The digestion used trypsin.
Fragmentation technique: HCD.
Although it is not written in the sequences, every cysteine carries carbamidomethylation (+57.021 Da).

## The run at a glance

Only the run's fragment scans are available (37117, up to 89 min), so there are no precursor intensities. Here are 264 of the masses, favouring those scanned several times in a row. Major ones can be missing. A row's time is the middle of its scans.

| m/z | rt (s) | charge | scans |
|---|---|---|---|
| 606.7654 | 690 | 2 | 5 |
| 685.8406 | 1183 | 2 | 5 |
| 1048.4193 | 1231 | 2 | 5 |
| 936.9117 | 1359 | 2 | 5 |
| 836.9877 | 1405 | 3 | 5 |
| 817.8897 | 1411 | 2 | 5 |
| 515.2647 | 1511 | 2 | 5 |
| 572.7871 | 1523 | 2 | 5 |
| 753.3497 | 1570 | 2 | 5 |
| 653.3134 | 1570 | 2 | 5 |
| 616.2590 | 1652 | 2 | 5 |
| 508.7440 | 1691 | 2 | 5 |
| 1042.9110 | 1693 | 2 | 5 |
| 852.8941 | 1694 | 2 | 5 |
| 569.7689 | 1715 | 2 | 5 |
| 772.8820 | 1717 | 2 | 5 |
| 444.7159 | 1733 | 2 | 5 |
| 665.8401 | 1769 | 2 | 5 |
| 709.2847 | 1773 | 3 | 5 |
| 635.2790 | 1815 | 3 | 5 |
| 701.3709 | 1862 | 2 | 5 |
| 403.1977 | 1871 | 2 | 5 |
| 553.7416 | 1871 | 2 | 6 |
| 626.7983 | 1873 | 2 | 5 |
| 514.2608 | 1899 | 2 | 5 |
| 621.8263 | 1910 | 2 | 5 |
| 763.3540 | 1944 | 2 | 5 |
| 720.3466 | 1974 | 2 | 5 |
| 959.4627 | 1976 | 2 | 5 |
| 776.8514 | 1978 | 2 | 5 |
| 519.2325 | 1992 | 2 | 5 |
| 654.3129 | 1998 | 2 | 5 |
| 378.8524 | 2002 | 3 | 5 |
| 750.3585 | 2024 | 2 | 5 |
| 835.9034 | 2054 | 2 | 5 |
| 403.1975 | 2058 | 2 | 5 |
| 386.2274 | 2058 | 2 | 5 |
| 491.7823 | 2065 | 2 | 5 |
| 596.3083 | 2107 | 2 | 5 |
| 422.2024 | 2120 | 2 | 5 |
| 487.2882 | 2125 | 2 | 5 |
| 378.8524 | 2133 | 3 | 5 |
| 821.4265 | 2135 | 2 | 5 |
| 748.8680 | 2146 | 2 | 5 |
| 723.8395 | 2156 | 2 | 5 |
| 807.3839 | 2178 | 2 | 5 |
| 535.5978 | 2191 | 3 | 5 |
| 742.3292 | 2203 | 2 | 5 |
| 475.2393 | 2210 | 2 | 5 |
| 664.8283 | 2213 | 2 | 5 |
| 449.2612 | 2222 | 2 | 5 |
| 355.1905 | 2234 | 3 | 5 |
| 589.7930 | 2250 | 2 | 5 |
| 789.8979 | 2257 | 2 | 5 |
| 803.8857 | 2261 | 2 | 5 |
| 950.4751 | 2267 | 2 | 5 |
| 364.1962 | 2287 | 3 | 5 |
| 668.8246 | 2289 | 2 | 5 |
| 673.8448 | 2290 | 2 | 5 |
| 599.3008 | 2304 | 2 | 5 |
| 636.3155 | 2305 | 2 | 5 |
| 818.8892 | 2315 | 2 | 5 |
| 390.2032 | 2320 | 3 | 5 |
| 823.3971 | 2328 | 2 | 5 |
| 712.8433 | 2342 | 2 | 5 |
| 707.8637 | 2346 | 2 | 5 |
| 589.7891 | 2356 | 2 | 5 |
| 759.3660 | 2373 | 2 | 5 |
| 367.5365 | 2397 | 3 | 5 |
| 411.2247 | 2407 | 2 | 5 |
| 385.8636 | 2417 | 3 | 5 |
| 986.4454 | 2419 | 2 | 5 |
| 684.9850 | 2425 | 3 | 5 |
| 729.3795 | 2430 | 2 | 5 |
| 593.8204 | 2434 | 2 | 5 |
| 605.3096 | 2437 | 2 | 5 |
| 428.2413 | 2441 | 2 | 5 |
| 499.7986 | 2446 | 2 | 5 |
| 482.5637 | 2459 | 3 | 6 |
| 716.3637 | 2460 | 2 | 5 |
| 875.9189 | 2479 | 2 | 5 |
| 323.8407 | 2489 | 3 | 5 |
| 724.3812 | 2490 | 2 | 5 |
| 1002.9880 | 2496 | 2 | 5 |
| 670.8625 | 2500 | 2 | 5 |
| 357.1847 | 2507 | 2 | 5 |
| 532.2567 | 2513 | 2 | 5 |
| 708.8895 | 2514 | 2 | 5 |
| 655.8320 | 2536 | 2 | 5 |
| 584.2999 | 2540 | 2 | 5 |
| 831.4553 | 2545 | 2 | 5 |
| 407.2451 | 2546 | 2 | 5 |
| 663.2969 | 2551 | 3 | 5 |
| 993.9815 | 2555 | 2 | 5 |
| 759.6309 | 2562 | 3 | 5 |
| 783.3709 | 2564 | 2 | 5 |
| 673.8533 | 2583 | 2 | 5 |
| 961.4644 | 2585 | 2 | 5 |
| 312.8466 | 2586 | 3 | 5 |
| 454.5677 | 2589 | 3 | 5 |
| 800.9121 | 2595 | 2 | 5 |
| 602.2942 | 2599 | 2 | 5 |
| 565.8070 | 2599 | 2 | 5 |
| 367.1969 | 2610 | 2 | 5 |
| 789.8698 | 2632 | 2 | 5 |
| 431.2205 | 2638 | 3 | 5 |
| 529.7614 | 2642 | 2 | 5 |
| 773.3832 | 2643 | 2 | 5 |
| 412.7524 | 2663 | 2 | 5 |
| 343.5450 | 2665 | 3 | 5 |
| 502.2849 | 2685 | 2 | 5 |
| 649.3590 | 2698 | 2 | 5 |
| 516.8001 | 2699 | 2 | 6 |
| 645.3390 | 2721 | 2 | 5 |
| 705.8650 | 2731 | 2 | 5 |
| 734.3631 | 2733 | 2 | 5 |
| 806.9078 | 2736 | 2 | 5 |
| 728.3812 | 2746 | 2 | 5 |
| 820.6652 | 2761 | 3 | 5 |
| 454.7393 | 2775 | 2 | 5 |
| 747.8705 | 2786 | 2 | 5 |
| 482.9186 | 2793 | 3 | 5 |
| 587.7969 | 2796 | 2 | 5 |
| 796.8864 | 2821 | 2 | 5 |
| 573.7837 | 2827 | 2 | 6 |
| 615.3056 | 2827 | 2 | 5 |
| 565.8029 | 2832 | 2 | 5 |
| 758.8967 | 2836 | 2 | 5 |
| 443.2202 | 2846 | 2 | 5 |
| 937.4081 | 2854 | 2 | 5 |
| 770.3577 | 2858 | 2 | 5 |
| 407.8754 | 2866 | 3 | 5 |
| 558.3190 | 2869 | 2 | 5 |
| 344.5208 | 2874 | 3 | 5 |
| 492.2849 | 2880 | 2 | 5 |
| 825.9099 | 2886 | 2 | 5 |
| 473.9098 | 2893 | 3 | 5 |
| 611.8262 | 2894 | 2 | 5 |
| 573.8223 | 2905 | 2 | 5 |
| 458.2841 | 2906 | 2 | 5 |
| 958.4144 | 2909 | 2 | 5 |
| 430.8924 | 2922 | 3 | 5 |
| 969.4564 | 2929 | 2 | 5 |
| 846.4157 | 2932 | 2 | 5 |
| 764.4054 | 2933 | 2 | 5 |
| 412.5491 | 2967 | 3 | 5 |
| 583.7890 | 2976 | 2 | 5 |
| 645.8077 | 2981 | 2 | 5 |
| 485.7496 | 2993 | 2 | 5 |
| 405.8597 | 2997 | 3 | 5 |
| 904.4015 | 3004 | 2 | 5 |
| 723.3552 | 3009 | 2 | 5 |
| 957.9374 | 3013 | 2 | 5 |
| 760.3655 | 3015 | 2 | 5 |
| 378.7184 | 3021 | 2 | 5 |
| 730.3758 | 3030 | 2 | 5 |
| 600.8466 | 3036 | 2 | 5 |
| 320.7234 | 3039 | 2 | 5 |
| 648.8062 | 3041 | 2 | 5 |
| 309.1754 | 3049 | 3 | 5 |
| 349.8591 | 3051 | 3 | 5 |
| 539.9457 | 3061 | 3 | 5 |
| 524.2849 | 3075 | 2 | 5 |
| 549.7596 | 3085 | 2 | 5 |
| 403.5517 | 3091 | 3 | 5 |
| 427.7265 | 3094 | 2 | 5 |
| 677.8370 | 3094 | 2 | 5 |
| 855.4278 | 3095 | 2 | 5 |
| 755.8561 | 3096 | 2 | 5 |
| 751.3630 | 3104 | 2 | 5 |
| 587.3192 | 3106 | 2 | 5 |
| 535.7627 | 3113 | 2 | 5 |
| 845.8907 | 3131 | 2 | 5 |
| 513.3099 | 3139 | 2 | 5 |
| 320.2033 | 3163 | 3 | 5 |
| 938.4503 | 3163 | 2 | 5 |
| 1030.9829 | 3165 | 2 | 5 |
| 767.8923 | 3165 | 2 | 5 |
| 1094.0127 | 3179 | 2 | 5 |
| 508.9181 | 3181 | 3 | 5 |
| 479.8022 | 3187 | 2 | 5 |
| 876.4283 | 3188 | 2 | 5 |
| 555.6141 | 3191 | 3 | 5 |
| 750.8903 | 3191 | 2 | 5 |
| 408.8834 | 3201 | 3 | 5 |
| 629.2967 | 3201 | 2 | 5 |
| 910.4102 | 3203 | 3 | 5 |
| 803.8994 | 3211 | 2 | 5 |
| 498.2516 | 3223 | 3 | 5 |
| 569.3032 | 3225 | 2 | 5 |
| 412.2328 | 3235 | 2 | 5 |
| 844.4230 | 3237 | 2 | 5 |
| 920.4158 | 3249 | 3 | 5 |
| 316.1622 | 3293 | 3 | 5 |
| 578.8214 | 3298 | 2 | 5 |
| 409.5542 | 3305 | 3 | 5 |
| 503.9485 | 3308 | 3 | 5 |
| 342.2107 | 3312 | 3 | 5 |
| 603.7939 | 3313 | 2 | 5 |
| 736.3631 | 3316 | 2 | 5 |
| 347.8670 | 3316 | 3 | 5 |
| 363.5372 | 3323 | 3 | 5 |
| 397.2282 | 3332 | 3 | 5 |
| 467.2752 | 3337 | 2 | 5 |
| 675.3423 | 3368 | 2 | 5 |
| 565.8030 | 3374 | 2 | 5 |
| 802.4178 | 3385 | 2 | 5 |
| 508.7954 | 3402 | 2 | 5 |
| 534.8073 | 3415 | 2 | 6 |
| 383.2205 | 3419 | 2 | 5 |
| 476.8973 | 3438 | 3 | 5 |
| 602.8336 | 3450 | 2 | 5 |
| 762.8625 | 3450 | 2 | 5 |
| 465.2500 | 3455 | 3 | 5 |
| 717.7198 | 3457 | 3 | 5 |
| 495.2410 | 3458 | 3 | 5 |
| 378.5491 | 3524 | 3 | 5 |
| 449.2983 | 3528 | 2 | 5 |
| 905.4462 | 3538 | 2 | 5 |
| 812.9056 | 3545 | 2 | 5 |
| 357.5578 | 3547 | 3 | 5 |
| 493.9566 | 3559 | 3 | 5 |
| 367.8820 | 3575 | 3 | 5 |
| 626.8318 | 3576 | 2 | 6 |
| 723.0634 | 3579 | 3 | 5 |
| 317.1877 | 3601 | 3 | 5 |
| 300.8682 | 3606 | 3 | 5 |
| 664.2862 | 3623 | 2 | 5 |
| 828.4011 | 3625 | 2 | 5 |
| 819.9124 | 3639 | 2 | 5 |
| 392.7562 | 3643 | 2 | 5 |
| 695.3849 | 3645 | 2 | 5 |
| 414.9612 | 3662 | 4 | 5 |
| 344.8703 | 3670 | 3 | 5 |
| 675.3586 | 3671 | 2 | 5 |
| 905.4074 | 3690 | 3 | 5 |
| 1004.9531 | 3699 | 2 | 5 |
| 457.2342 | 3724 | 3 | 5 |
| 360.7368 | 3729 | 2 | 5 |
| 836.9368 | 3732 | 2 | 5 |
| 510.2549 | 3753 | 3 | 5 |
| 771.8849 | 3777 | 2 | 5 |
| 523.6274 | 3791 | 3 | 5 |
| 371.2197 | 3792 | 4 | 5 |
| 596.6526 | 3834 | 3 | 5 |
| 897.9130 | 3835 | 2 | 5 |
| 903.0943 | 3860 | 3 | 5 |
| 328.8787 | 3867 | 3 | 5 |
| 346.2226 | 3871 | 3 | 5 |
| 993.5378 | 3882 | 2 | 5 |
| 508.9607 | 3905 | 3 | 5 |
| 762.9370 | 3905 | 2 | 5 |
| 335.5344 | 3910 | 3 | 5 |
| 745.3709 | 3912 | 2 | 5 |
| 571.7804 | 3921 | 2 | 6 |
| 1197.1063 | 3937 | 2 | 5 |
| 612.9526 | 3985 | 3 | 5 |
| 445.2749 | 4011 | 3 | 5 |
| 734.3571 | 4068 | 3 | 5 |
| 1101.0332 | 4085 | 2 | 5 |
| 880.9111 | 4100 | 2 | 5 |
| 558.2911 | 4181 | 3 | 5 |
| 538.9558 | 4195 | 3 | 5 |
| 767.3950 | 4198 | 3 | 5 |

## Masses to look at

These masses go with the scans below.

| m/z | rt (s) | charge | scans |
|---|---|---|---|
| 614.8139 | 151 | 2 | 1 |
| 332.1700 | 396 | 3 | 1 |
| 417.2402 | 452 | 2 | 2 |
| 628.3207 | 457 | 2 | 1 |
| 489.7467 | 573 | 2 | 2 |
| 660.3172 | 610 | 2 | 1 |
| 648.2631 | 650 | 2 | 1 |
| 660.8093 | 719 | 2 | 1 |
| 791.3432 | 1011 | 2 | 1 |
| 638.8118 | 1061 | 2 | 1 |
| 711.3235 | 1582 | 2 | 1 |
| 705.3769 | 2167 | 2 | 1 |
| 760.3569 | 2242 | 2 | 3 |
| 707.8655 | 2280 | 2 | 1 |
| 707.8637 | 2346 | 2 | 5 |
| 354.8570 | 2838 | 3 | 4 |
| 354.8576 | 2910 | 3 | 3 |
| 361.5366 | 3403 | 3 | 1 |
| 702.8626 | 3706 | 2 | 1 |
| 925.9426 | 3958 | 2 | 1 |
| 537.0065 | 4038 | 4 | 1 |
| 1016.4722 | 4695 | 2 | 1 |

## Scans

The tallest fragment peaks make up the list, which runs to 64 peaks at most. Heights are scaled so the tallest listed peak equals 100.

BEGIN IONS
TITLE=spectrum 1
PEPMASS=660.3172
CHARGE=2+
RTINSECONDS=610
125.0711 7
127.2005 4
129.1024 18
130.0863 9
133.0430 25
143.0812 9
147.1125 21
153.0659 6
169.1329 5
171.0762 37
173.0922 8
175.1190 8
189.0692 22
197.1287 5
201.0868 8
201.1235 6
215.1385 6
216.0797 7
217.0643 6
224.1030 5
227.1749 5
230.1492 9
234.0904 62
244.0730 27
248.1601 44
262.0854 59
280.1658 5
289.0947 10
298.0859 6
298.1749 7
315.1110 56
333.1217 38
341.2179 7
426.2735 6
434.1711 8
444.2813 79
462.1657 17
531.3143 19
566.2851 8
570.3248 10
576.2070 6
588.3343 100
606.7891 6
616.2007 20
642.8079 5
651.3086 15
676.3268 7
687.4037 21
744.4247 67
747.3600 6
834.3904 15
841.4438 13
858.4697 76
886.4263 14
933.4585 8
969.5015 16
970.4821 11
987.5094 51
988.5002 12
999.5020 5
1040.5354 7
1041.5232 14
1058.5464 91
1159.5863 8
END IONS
Fragment matches: 129.1024 y1-H2O | 130.0863 y1-NH3 | 133.0430 a1 | 147.1125 y1 | 169.1329 int. PV-CO | 173.0922 int. TA | 197.1287 int. PV | 201.0868 int. AE | 201.1235 int. VT | 230.1492 y2-H2O | 234.0904 a2 | 244.0730 b2-H2O | 248.1601 y2 | 262.0854 b2 | 280.1658 int. PVT-H2O | 298.1749 int. PVT | 315.1110 b3-H2O | 333.1217 b3 | 426.2735 y4-H2O | 434.1711 a4 | 444.2813 y4 | 462.1657 b4 | 531.3143 y5 | 570.3248 y6-H2O | 576.2070 b5 | 588.3343 y6 | 616.2007 b6-NH3 | 651.3086 precursor-H2O++ | 687.4037 y7 | 744.4247 y8 | 841.4438 y9-NH3 | 858.4697 y9 | 969.5015 y10-H2O | 970.4821 y10-NH3 | 987.5094 y10 | 1040.5354 y11-H2O | 1041.5232 y11-NH3 | 1058.5464 y11 | 1159.5863 y12
Match: CTAENGVGSPVTK
Probability: 0.99

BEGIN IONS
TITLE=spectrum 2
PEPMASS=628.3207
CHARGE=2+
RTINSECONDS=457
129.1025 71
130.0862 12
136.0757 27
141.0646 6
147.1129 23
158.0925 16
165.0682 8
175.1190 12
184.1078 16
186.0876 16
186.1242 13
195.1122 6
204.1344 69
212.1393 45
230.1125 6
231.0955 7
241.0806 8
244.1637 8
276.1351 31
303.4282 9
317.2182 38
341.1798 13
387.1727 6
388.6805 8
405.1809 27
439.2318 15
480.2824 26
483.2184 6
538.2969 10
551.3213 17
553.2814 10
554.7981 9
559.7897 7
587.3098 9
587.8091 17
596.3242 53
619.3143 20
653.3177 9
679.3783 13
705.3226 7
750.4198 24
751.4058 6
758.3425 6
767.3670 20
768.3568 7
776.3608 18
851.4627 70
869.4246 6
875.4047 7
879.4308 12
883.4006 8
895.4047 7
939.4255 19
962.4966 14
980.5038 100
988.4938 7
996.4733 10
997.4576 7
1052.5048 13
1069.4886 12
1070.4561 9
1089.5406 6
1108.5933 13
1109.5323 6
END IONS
Fragment matches: 129.1025 y1-H2O | 130.0862 y1-NH3 | 136.0757 Imm-Y | 147.1129 y1 | 186.1242 y2-H2O | 204.1344 y2 | 212.1393 b2-CH4SO | 231.0955 int. ET | 276.1351 b2 | 317.2182 y3 | 341.1798 b3-CH4SO | 387.1727 b3-H2O | 388.6805 b7++ | 405.1809 b3 | 480.2824 y4 | 551.3213 y5 | 554.7981 y10++ | 596.3242 precursor-CH4SO++ | 619.3143 precursor-H2O++ | 679.3783 y6 | 705.3226 b6 | 750.4198 y7 | 758.3425 b7-H2O | 776.3608 b7 | 851.4627 y8 | 939.4255 b8 | 962.4966 y9-H2O | 980.5038 y9 | 1052.5048 b9 | 1108.5933 y10 | 1109.5323 b10
Match: M[+15.9949]KETAQAYLGK
Probability: 0.99

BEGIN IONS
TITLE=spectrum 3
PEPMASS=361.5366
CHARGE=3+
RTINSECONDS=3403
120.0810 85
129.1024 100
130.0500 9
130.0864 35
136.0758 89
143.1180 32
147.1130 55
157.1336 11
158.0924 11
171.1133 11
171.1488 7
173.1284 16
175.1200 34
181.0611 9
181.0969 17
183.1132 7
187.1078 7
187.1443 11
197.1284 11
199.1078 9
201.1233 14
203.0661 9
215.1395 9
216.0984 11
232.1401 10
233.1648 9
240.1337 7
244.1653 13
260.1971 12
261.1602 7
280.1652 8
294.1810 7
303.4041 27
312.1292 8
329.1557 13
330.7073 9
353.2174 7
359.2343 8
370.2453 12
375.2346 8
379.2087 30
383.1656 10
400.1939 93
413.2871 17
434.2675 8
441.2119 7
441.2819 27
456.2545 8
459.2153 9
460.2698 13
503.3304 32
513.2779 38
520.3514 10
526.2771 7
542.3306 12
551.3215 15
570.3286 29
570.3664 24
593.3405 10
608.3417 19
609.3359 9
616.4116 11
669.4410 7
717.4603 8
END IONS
Fragment matches: 129.1024 y1-H2O | 130.0864 y1-NH3 | 136.0758 Imm-Y | 147.1130 y1 | 359.2343 y6++ | 460.2698 y8++ | 503.3304 y4 | 616.4116 y5 | 717.4603 y6
Match: YSDTLSLRK
Probability: 0.80

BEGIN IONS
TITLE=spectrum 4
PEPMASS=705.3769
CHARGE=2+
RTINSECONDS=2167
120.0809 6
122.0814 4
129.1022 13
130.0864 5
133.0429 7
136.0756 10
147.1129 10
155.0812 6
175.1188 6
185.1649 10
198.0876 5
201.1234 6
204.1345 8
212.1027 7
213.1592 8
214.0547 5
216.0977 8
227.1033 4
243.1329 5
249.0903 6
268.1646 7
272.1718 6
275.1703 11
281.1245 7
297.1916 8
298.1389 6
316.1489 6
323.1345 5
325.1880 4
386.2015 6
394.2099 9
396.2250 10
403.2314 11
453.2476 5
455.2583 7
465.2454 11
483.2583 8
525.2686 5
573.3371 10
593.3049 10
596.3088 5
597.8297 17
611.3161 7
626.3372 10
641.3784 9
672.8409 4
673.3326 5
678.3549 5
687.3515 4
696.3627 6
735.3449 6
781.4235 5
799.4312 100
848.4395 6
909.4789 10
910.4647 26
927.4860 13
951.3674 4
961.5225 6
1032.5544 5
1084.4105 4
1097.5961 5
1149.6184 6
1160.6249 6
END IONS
Fragment matches: 129.1022 y1-H2O | 130.0864 y1-NH3 | 147.1129 y1 | 155.0812 int. GP | 198.0876 b3-H2O | 204.1345 y2 | 212.1027 int. GPG | 216.0977 b3 | 227.1033 int. PE | 268.1646 int. PGL | 275.1703 y3 | 325.1880 int. GPGL | 386.2015 y4-NH3 | 396.2250 int. PGLQ | 403.2314 y4 | 455.2583 a6 | 465.2454 b6-H2O | 483.2583 b6 | 525.2686 int. PEGIQ | 573.3371 y6 | 593.3049 b7-H2O | 596.3088 int. PEGIQA | 597.8297 y12++ | 611.3161 b7 | 626.3372 y13++ | 696.3627 precursor-H2O++ | 781.4235 y8-H2O | 799.4312 y8 | 909.4789 y9-H2O | 910.4647 y9-NH3 | 927.4860 y9 | 1097.5961 y11
Match: ASGPGLQPEGIQAGK
Probability: 0.99

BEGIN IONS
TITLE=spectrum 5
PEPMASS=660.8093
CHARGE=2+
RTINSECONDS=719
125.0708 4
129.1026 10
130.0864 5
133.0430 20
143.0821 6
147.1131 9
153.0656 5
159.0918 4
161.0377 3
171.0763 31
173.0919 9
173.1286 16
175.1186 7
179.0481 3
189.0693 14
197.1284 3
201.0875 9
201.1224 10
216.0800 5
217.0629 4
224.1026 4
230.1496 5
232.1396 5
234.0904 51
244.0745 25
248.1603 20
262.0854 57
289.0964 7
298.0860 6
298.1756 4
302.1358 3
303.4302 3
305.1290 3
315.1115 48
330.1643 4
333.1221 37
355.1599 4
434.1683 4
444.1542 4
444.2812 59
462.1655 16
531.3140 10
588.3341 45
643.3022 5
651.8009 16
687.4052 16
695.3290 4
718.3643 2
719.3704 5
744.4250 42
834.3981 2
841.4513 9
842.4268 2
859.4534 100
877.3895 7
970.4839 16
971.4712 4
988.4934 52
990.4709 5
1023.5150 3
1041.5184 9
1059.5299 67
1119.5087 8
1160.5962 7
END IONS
Relative to scan 1, the neutral mass is about 0.98 Da heavier. The peaks in common include scan 1's b4, y1, y2, y4, y5, y6, y7 and y8. Shifted by that mass: scan 1's y9 to 859.4534, y10 to 988.4934, y11 to 1059.5299.
Fragment matches: 129.1026 y1-H2O | 130.0864 y1-NH3 | 133.0430 a1 | 147.1131 y1 | 173.0919 int. TA | 173.1286 int. VT-CO | 197.1284 int. PV | 201.0875 int. AE | 201.1224 int. VT | 230.1496 y2-H2O | 234.0904 a2 | 244.0745 b2-H2O | 248.1603 y2 | 262.0854 b2 | 298.1756 int. PVT | 302.1358 int. TAE | 305.1290 a3 | 315.1115 b3-H2O | 333.1221 b3 | 434.1683 a4 | 444.1542 b4-H2O | 444.2812 y4 | 462.1655 b4 | 531.3140 y5 | 588.3341 y6 | 651.8009 precursor-H2O++ | 687.4052 y7 | 744.4250 y8 | 842.4268 y9-NH3 | 859.4534 y9 | 970.4839 y10-H2O | 971.4712 y10-NH3 | 988.4934 y10 | 1041.5184 y11-H2O | 1059.5299 y11
Match: CTAEN[+0.9840]GVGSPVTK
Probability: 0.99

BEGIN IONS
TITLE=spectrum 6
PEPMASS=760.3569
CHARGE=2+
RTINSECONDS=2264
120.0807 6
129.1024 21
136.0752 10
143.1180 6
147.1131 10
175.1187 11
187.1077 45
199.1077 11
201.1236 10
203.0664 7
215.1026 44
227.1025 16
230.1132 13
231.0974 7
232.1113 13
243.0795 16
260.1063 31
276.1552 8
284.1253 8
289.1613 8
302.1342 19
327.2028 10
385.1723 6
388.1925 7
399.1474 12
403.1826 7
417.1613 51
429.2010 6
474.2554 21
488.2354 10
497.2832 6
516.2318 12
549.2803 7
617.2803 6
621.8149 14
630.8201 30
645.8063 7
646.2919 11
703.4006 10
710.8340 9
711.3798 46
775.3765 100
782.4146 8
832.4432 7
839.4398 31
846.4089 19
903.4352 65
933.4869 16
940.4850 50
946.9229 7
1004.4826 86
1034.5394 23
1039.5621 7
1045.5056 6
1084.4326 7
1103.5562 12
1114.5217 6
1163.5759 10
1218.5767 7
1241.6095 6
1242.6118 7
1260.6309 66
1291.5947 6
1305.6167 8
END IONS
Fragment matches: 175.1187 y1 | 187.1077 a2 | 199.1077 int. PE-CO | 201.1236 int. VT | 203.0664 int. SD | 215.1026 b2 | 227.1025 int. PE | 230.1132 int. TGA | 284.1253 b3-H2O | 289.1613 y3 | 302.1342 b3 | 388.1925 y7++ | 399.1474 b4-H2O | 403.1826 int. SDVT | 417.1613 b4 | 488.2354 a5 | 516.2318 b5 | 549.2803 y5 | 617.2803 b6 | 711.3798 y7-CH4SO | 775.3765 y7 | 782.4146 y8-CH4SO | 839.4398 y9-CH4SO | 846.4089 y8 | 903.4352 y9 | 940.4850 y10-CH4SO | 1004.4826 y10 | 1103.5562 y11 | 1218.5767 y12 | 1241.6095 y13-CH4SO | 1242.6118 y13-CH4SO 13C | 1305.6167 y13
Match: DVSDVTGAPEM[+15.9949]LGGR
Probability: 0.99

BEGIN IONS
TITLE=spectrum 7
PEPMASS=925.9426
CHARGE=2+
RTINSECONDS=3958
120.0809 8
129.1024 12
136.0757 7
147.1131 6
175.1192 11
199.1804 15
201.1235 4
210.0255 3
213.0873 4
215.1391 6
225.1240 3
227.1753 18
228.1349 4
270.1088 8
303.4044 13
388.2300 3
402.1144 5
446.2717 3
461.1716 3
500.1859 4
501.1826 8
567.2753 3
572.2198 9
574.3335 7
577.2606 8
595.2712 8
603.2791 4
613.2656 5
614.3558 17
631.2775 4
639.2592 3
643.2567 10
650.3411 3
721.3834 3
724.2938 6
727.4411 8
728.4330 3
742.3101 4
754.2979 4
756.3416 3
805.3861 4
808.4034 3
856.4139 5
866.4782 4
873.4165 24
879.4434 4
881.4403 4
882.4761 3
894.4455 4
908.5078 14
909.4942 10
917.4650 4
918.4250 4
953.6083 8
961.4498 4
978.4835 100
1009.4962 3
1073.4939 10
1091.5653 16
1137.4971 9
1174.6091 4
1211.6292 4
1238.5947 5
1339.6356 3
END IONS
Fragment matches: -
Match: unidentified

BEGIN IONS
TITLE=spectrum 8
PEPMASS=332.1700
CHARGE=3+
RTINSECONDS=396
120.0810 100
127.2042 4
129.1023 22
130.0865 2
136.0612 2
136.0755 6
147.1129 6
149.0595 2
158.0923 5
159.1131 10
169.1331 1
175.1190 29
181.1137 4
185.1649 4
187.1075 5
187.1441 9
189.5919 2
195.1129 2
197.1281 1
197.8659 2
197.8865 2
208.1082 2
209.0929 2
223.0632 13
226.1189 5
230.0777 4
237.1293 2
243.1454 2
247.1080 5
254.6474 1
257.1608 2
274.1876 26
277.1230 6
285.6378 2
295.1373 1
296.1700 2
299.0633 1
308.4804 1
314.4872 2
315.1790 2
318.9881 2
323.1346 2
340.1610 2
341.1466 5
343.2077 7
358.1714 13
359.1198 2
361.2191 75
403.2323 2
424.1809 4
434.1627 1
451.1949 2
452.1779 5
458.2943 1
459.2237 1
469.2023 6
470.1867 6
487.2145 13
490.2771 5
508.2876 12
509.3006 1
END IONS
Fragment matches: 120.0810 Imm-F | 158.0923 y1-NH3 | 159.1131 int. SV-CO | 175.1190 y1 | 181.1137 y3++ | 187.1075 int. SV | 226.1189 b2-NH3 | 230.0777 int. ND | 243.1454 b2 | 254.6474 y4++ | 257.1608 y2-NH3 | 274.1876 y2 | 340.1610 b3-H2O | 341.1466 b3-NH3 | 343.2077 y3-H2O | 358.1714 b3 | 359.1198 int. NDE | 361.2191 y3 | 469.2023 b4-H2O | 470.1867 b4-NH3 | 487.2145 b4 | 490.2771 y4-H2O | 508.2876 y4
Match: KNDEFSVR
Probability: 0.99

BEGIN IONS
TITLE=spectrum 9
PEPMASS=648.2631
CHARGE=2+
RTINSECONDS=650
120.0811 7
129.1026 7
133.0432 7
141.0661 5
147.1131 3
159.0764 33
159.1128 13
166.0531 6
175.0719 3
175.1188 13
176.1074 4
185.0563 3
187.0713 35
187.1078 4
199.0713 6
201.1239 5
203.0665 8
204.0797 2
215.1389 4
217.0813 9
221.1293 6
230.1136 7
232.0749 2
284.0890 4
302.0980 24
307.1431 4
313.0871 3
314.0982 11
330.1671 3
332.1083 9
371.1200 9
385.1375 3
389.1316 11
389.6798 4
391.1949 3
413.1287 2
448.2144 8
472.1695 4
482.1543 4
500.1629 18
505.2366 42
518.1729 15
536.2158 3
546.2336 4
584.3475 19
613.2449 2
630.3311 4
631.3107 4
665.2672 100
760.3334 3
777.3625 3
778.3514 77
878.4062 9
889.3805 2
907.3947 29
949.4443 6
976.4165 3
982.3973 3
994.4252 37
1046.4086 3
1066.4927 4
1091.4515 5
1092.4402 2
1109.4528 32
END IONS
Fragment matches: 133.0432 Imm-C(cam) | 159.0764 a2 | 175.0719 int. DS-CO | 175.1188 y1 | 185.0563 int. DS-H2O | 187.0713 b2 | 199.0713 int. SE-H2O | 203.0665 int. DS | 217.0813 int. SE | 284.0890 b3-H2O | 302.0980 b3 | 314.0982 int. DSE-H2O | 330.1671 int. SEI | 332.1083 int. DSE | 371.1200 b4-H2O | 389.1316 b4 | 389.6798 y7++ | 391.1949 y3 | 448.2144 y4 | 500.1629 b5-H2O | 505.2366 y5 | 518.1729 b5 | 613.2449 b6-H2O | 665.2672 y6 | 760.3334 y7-H2O | 778.3514 y7 | 889.3805 y8-H2O | 907.3947 y8 | 976.4165 y9-H2O | 994.4252 y9 | 1091.4515 y10-H2O | 1109.4528 y10
Match: DADSEICGGSER
Probability: 0.99

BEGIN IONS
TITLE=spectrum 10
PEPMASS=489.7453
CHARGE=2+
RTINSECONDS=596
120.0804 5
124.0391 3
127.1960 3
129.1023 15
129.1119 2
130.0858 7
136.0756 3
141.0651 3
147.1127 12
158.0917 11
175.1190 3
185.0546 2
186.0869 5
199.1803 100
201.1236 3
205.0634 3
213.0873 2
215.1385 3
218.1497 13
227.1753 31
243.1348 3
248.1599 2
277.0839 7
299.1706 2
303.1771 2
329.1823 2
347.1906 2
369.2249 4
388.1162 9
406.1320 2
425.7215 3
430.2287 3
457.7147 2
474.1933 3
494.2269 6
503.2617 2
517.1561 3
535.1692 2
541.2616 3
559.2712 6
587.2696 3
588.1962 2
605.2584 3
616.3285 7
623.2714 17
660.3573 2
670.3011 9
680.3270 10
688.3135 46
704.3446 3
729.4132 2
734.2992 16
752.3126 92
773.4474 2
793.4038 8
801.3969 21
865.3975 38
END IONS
Fragment matches: 129.1023 y1-H2O | 130.0858 y1-NH3 | 147.1127 y1 | 199.1803 a2 | 201.1236 y2-NH3 | 215.1385 int. LE-CO | 218.1497 y2 | 227.1753 b2 | 243.1348 int. LE | 277.0839 int. EM[+15.9949] | 329.1823 y3-H2O | 347.1906 y3 | 430.2287 y4-CH4SO | 494.2269 y4 | 535.1692 int. EEM[+15.9949]E | 559.2712 y5-CH4SO | 605.2584 y5-H2O | 623.2714 y5 | 688.3135 y6-CH4SO | 734.2992 y6-H2O | 752.3126 y6 | 801.3969 y7-CH4SO | 865.3975 y7
Match: LLEEM[+15.9949]EAK
Probability: 0.99

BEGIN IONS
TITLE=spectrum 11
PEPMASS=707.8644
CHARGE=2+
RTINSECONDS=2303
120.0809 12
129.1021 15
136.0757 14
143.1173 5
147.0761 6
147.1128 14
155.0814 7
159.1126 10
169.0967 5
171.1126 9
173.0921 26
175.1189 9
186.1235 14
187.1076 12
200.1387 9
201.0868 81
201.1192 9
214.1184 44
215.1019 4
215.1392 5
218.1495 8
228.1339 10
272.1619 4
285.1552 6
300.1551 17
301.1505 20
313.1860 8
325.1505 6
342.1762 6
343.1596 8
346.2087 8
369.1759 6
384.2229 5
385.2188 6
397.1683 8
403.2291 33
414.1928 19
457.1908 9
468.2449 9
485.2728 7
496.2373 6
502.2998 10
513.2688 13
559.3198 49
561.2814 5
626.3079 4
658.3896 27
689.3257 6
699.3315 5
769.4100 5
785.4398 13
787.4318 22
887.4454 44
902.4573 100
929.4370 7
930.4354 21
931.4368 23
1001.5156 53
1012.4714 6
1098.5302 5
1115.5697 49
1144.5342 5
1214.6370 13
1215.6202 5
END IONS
Fragment matches: 129.1021 y1-H2O | 147.1128 y1 | 173.0921 a2 | 186.1235 int. VN-CO | 187.1076 int. VD-CO | 200.1387 y2-H2O | 201.0868 b2 | 214.1184 int. VN | 215.1019 int. VD | 218.1495 y2 | 272.1619 a3 | 285.1552 int. VGGA | 300.1551 b3 | 313.1860 int. VNV | 325.1505 int. EVN-H2O | 343.1596 int. EVN | 346.2087 y4 | 397.1683 b4-NH3 | 403.2291 y5 | 485.2728 y6-NH3 | 496.2373 b5-NH3 | 502.2998 y6 | 513.2688 b5 | 559.3198 y7 | 658.3896 y8 | 787.4318 y9 | 902.4573 y10 | 1115.5697 y12 | 1214.6370 y13
Match: AEVNVDEVGVGGAAK
Probability: 0.99

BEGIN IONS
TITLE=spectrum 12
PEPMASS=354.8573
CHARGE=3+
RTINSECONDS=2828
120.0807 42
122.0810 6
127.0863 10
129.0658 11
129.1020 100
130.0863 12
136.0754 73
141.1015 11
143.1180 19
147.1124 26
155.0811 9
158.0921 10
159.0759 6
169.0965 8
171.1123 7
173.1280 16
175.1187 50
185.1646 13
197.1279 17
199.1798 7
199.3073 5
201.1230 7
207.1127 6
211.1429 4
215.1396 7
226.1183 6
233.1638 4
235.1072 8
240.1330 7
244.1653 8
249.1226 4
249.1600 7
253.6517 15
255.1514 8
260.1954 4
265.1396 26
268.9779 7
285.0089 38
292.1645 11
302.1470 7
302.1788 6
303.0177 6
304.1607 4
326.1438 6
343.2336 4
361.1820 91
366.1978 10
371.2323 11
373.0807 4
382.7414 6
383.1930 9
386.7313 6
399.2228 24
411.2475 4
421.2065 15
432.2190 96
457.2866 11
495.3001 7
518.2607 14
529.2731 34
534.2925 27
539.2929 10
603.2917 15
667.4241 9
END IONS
Fragment matches: 129.0658 int. AG | 136.0754 Imm-Y | 141.1015 int. PA-CO | 158.0921 y1-NH3 | 169.0965 int. PA | 175.1187 y1 | 211.1429 int. LP | 226.1183 int. PAG | 265.1396 y5++ | 292.1645 b2 | 304.1607 y2 | 361.1820 y3 | 421.2065 b3 | 432.2190 y4 | 529.2731 y5 | 534.2925 b4
Match: YKELPAGER
Probability: 0.99

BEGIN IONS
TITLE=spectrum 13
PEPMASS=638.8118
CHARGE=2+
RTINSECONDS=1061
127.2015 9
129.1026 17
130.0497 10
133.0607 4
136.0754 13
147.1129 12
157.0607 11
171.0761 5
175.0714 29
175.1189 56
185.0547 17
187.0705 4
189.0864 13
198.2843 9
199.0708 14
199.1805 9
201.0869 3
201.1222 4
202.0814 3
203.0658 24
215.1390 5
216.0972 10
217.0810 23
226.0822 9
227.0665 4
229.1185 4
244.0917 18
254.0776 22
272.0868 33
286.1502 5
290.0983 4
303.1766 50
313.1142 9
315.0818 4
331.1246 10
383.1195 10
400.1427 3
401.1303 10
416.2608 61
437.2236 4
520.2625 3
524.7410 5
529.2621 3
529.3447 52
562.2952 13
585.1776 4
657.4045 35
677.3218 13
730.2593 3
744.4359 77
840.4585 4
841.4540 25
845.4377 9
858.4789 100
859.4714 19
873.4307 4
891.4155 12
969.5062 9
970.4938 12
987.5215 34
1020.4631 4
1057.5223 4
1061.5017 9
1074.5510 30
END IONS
Fragment matches: 175.0714 a2 | 175.1189 y1 | 185.0547 b2-H2O | 189.0864 int. SE-CO | 199.0708 int. SE-H2O | 202.0814 int. NS | 203.0658 b2 | 216.0972 int. SQ | 217.0810 int. SE | 226.0822 int. EN-H2O | 244.0917 int. EN | 272.0868 b3-H2O | 286.1502 y2-NH3 | 290.0983 b3 | 303.1766 y2 | 313.1142 int. SEN-H2O | 331.1246 int. SEN | 401.1303 b4-H2O | 416.2608 y3 | 529.2621 y9-NH3++ | 529.3447 y4 | 657.4045 y5 | 730.2593 b7-H2O | 744.4359 y6 | 841.4540 y7-NH3 | 858.4789 y7 | 969.5062 y8-H2O | 970.4938 y8-NH3 | 987.5215 y8 | 1057.5223 y9-NH3 | 1074.5510 y9
Match: DSSENSQLLQR
Probability: 0.99

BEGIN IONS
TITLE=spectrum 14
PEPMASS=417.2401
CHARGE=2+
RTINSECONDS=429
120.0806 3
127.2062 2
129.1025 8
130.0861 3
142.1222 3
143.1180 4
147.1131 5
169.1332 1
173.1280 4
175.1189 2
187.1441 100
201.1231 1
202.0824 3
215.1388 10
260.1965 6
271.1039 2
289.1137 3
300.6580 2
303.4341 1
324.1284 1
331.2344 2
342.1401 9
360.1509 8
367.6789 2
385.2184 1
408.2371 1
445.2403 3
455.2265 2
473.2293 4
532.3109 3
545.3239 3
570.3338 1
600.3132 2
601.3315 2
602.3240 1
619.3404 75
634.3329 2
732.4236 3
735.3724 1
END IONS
Fragment matches: 129.1025 y1-H2O | 130.0861 y1-NH3 | 147.1131 y1 | 187.1441 a2 | 201.1231 y4-NH3++ | 202.0824 int. SN | 215.1388 b2 | 260.1965 y2 | 271.1039 int. SNS-H2O | 289.1137 int. SNS | 331.2344 y3 | 360.1509 int. SNSA | 408.2371 precursor-H2O++ | 532.3109 y5 | 601.3315 y6-H2O | 619.3404 y6 | 732.4236 y7
Match: TISNSALK
Probability: 0.95

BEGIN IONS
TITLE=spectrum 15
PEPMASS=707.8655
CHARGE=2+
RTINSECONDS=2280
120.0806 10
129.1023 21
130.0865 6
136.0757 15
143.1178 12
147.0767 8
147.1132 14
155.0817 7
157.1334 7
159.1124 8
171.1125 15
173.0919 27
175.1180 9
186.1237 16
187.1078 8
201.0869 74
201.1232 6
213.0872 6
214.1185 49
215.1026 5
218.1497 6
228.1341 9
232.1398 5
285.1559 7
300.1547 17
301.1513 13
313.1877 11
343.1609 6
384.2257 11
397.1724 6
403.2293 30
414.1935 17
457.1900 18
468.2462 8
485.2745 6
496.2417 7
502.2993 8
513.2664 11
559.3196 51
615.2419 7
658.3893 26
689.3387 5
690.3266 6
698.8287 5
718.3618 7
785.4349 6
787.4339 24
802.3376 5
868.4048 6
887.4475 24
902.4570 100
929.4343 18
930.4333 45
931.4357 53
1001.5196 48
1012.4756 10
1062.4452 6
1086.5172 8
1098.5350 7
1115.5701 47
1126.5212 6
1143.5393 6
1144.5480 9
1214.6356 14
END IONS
Same precursor as scan 11 and at about the same time. Recurring here: that scan's y5, y6, y7, y8, y9, y10, y12 and y13.
Fragment matches: 129.1023 y1-H2O | 130.0865 y1-NH3 | 147.1132 y1 | 173.0919 a2 | 186.1237 int. VN-CO | 187.1078 int. VD-CO | 201.0869 b2 | 201.1232 y2-NH3 | 214.1185 int. VN | 215.1026 int. VD | 218.1497 y2 | 285.1559 int. VGGA | 300.1547 b3 | 313.1877 int. VNV | 343.1609 int. EVN | 397.1724 b4-NH3 | 403.2293 y5 | 414.1935 b4 | 485.2745 y6-NH3 | 496.2417 b5-NH3 | 502.2993 y6 | 513.2664 b5 | 559.3196 y7 | 658.3893 y8 | 787.4339 y9 | 902.4570 y10 | 1001.5196 y11 | 1098.5350 y12-NH3 | 1115.5701 y12 | 1214.6356 y13
Match: AEVNVDEVGVGGAAK
Probability: 0.99

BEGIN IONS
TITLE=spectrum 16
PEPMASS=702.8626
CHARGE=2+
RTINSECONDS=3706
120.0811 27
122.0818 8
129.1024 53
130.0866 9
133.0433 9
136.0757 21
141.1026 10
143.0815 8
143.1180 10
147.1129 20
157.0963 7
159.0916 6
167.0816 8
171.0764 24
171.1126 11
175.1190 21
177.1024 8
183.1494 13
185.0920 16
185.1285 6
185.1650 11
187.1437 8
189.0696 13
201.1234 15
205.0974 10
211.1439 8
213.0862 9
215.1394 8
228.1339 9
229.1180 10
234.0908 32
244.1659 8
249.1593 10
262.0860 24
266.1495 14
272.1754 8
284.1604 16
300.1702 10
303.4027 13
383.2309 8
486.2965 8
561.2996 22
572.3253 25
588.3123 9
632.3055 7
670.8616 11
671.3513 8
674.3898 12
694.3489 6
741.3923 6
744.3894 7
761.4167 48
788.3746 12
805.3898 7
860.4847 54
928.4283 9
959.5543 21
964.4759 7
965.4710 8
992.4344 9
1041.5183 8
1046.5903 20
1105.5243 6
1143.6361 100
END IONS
Fragment matches: 133.0433 a1 | 143.1180 int. LG-CO | 157.0963 int. PS-CO | 167.0816 int. PS-H2O | 171.1126 int. LG | 175.1190 y1 | 185.0920 int. PS | 201.1234 int. SL | 234.0908 a2 | 262.0860 b2 | 266.1495 int. PSV-H2O | 284.1604 int. PSV | 383.2309 int. PSVV | 561.2996 y5 | 572.3253 y11++ | 674.3898 y6 | 694.3489 precursor-NH3++ | 744.3894 y7-NH3 | 761.4167 y7 | 860.4847 y8 | 959.5543 y9 | 1046.5903 y10 | 1143.6361 y11
Match: CTPSVVSLGESLR
Probability: 0.99

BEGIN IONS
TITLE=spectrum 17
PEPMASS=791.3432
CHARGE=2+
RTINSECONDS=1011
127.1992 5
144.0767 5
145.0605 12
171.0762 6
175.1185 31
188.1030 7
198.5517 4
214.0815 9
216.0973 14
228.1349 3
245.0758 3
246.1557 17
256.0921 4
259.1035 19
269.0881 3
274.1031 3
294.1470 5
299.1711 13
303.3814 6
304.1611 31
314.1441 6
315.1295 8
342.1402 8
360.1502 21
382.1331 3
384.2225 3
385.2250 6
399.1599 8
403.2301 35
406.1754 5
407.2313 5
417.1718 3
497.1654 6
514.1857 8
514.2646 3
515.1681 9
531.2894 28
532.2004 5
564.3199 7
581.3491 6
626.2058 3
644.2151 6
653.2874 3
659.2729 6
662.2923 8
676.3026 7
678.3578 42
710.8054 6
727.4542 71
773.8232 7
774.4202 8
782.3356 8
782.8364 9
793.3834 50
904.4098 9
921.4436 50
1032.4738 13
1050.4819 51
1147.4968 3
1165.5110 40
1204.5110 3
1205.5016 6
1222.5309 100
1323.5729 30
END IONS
Fragment matches: 145.0605 b2 | 175.1185 y1 | 188.1030 int. NT-CO | 216.0973 int. NT | 228.1349 int. QV | 245.0758 int. DE | 256.0921 int. TGD-H2O | 259.1035 b3 | 274.1031 int. TGD | 304.1611 y2 | 342.1402 b4-H2O | 360.1502 b4 | 399.1599 b5-H2O | 403.2301 y3 | 417.1718 b5 | 514.1857 b6-H2O | 514.2646 y4-NH3 | 515.1681 b6-NH3 | 531.2894 y4 | 532.2004 b6 | 644.2151 b7-NH3 | 653.2874 y11-H2O++ | 662.2923 y11++ | 678.3578 y5 | 710.8054 y12-NH3++ | 782.3356 precursor-H2O++ | 782.8364 precursor-NH3++ | 793.3834 y6 | 904.4098 y7-NH3 | 921.4436 y7 | 1032.4738 y8-H2O | 1050.4819 y8 | 1147.4968 y9-H2O | 1165.5110 y9 | 1204.5110 y10-H2O | 1205.5016 y10-NH3 | 1222.5309 y10 | 1323.5729 y11
Match: SGNTGDEQDFQVER
Probability: 0.99

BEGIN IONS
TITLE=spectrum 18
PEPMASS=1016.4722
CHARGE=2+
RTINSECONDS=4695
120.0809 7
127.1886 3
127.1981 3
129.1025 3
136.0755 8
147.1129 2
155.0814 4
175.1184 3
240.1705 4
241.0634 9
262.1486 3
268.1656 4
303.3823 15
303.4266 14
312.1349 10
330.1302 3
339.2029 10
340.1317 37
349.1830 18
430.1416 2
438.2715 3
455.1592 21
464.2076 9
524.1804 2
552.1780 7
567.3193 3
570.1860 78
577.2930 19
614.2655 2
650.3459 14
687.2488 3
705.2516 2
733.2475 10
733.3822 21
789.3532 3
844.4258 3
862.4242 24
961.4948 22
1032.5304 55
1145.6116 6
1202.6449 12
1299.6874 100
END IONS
Fragment matches: -
Match: none found

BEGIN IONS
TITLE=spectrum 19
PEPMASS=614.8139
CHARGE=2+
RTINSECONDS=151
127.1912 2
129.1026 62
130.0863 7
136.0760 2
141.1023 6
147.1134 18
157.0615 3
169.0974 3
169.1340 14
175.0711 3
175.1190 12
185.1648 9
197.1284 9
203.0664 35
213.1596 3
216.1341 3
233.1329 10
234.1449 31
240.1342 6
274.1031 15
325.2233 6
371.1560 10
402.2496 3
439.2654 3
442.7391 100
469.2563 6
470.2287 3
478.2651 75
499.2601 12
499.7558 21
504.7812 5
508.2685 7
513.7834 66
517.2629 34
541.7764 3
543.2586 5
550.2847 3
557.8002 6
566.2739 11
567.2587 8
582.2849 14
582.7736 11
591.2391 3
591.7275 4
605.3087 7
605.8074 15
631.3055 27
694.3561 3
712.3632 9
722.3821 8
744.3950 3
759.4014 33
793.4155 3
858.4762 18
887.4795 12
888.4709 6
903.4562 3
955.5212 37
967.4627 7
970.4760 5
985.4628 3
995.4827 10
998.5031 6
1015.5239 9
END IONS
Fragment matches: 129.1026 y1-H2O | 130.0863 y1-NH3 | 141.1023 int. AP-CO | 147.1134 y1 | 169.0974 int. AP | 169.1340 int. PV-CO | 175.0711 a2 | 197.1284 int. PV | 203.0664 b2 | 216.1341 y2-H2O | 234.1449 y2 | 274.1031 b3 | 325.2233 int. PVK | 371.1560 b4 | 439.2654 int. PVKN | 469.2563 y9-H2O++ | 470.2287 b5 | 478.2651 y9++ | 504.7812 y10-H2O++ | 513.7834 y10++ | 517.2629 y5 | 605.8074 precursor-H2O++ | 631.3055 y6 | 694.3561 b7-H2O | 712.3632 b7 | 759.4014 y7 | 858.4762 y8 | 955.5212 y9 | 995.4827 b10
Match: SDAPVKNPGESK
Probability: 0.99

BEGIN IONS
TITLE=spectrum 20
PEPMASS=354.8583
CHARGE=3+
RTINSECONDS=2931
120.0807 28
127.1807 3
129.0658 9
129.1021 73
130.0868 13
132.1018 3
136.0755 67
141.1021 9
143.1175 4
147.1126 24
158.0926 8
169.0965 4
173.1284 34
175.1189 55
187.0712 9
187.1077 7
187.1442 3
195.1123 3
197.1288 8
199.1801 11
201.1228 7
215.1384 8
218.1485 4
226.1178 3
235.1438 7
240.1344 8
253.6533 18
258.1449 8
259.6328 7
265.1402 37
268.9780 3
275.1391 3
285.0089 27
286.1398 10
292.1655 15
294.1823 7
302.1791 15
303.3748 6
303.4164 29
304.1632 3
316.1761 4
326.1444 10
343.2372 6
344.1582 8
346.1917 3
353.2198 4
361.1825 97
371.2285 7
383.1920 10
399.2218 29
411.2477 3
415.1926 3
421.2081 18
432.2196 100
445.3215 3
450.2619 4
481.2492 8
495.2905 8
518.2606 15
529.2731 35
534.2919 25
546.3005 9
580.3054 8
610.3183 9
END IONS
Same precursor as scan 12, but 2 min later. Shared peaks include scan 12's b3, b4, y1, y2, y3, y4, y5 and y5++.
Fragment matches: 129.0658 int. AG | 136.0755 Imm-Y | 141.1021 int. PA-CO | 158.0926 y1-NH3 | 169.0965 int. PA | 175.1189 y1 | 187.0712 int. GE | 226.1178 int. PAG | 240.1344 int. KE-H2O | 258.1449 int. KE | 265.1402 y5++ | 275.1391 b2-NH3 | 292.1655 b2 | 304.1632 y2 | 316.1761 b5++ | 344.1582 y3-NH3 | 353.2198 int. KEL-H2O | 361.1825 y3 | 371.2285 int. KEL | 415.1926 y4-NH3 | 421.2081 b3 | 432.2196 y4 | 529.2731 y5 | 534.2919 b4
Match: YKELPAGER
Probability: 0.98

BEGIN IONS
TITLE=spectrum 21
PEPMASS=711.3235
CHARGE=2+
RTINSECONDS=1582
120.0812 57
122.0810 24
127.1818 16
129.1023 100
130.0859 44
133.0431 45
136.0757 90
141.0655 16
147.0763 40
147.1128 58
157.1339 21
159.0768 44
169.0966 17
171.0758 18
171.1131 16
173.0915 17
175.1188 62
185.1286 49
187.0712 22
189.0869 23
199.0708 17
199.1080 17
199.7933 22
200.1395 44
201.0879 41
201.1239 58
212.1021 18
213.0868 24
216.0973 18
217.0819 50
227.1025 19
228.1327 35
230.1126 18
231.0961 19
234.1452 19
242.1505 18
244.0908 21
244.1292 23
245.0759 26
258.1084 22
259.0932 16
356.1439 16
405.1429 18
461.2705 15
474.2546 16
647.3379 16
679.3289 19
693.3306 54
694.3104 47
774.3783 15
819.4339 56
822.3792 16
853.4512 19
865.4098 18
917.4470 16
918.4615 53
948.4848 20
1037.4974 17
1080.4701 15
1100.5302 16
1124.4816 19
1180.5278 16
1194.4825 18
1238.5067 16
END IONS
Fragment matches: -
Match: unassigned

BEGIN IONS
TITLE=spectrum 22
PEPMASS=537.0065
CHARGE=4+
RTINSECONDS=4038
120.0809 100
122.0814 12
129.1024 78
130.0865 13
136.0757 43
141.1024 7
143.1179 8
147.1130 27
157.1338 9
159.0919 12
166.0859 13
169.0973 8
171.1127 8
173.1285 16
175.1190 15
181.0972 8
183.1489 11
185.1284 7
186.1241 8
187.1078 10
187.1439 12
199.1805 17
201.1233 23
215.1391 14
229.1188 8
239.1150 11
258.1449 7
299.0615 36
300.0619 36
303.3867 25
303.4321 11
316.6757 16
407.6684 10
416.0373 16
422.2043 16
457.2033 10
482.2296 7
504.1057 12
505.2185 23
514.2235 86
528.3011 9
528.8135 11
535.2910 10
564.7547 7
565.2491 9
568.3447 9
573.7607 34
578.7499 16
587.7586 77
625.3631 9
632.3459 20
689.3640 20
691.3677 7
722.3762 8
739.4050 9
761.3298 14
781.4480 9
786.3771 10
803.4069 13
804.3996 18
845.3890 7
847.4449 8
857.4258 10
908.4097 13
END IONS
Fragment matches: 120.0809 Imm-F | 129.1024 y1-H2O | 130.0865 y1-NH3 | 141.1024 int. PA-CO | 147.1130 y1 | 169.0973 int. PA | 239.1150 b2 | 258.1449 y2-NH3 | 316.6757 y5++ | 407.6684 b7++ | 422.2043 y3 | 457.2033 b8++ | 514.2235 b9++ | 535.2910 y4 | 568.3447 y5-CH4SO | 578.7499 b10-H2O++ | 587.7586 b10++ | 625.3631 y6-CH4SO | 632.3459 y5 | 689.3640 y6 | 739.4050 y7-CH4SO | 786.3771 y7-NH3 | 803.4069 y7 | 857.4258 y8-NH3
Match: HTSM[+15.9949]FHGVNFPANGPIM[+15.9949]QK
Probability: 0.99

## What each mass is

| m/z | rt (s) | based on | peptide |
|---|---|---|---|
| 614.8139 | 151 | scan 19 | SDAPVKNPGESK |
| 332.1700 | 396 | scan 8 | KNDEFSVR |
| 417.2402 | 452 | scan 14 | TISNSALK |
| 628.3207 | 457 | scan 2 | M[+15.9949]KETAQAYLGK |
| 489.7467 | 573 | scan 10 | LLEEM[+15.9949]EAK |
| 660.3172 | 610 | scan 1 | CTAENGVGSPVTK |
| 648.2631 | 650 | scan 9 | DADSEICGGSER |
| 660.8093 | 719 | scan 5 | CTAEN[+0.9840]GVGSPVTK |
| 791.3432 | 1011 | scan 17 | SGNTGDEQDFQVER |
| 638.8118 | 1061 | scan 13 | DSSENSQLLQR |
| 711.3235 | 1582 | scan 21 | unknown |
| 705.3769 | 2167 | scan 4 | ASGPGLQPEGIQAGK |
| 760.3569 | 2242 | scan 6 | DVSDVTGAPEM[+15.9949]LGGR |
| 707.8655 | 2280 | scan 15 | AEVNVDEVGVGGAAK |
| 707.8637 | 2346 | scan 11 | AEVNVDEVGVGGAAK |
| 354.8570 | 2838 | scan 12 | YKELPAGER |
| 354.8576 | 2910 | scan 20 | YKELPAGER |
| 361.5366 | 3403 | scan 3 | YSDTLSLRK (uncertain) |
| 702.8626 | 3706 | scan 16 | CTPSVVSLGESLR |
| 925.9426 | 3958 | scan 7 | unknown |
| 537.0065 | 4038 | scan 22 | HTSM[+15.9949]FHGVNFPANGPIM[+15.9949]QK |
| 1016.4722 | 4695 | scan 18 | unknown |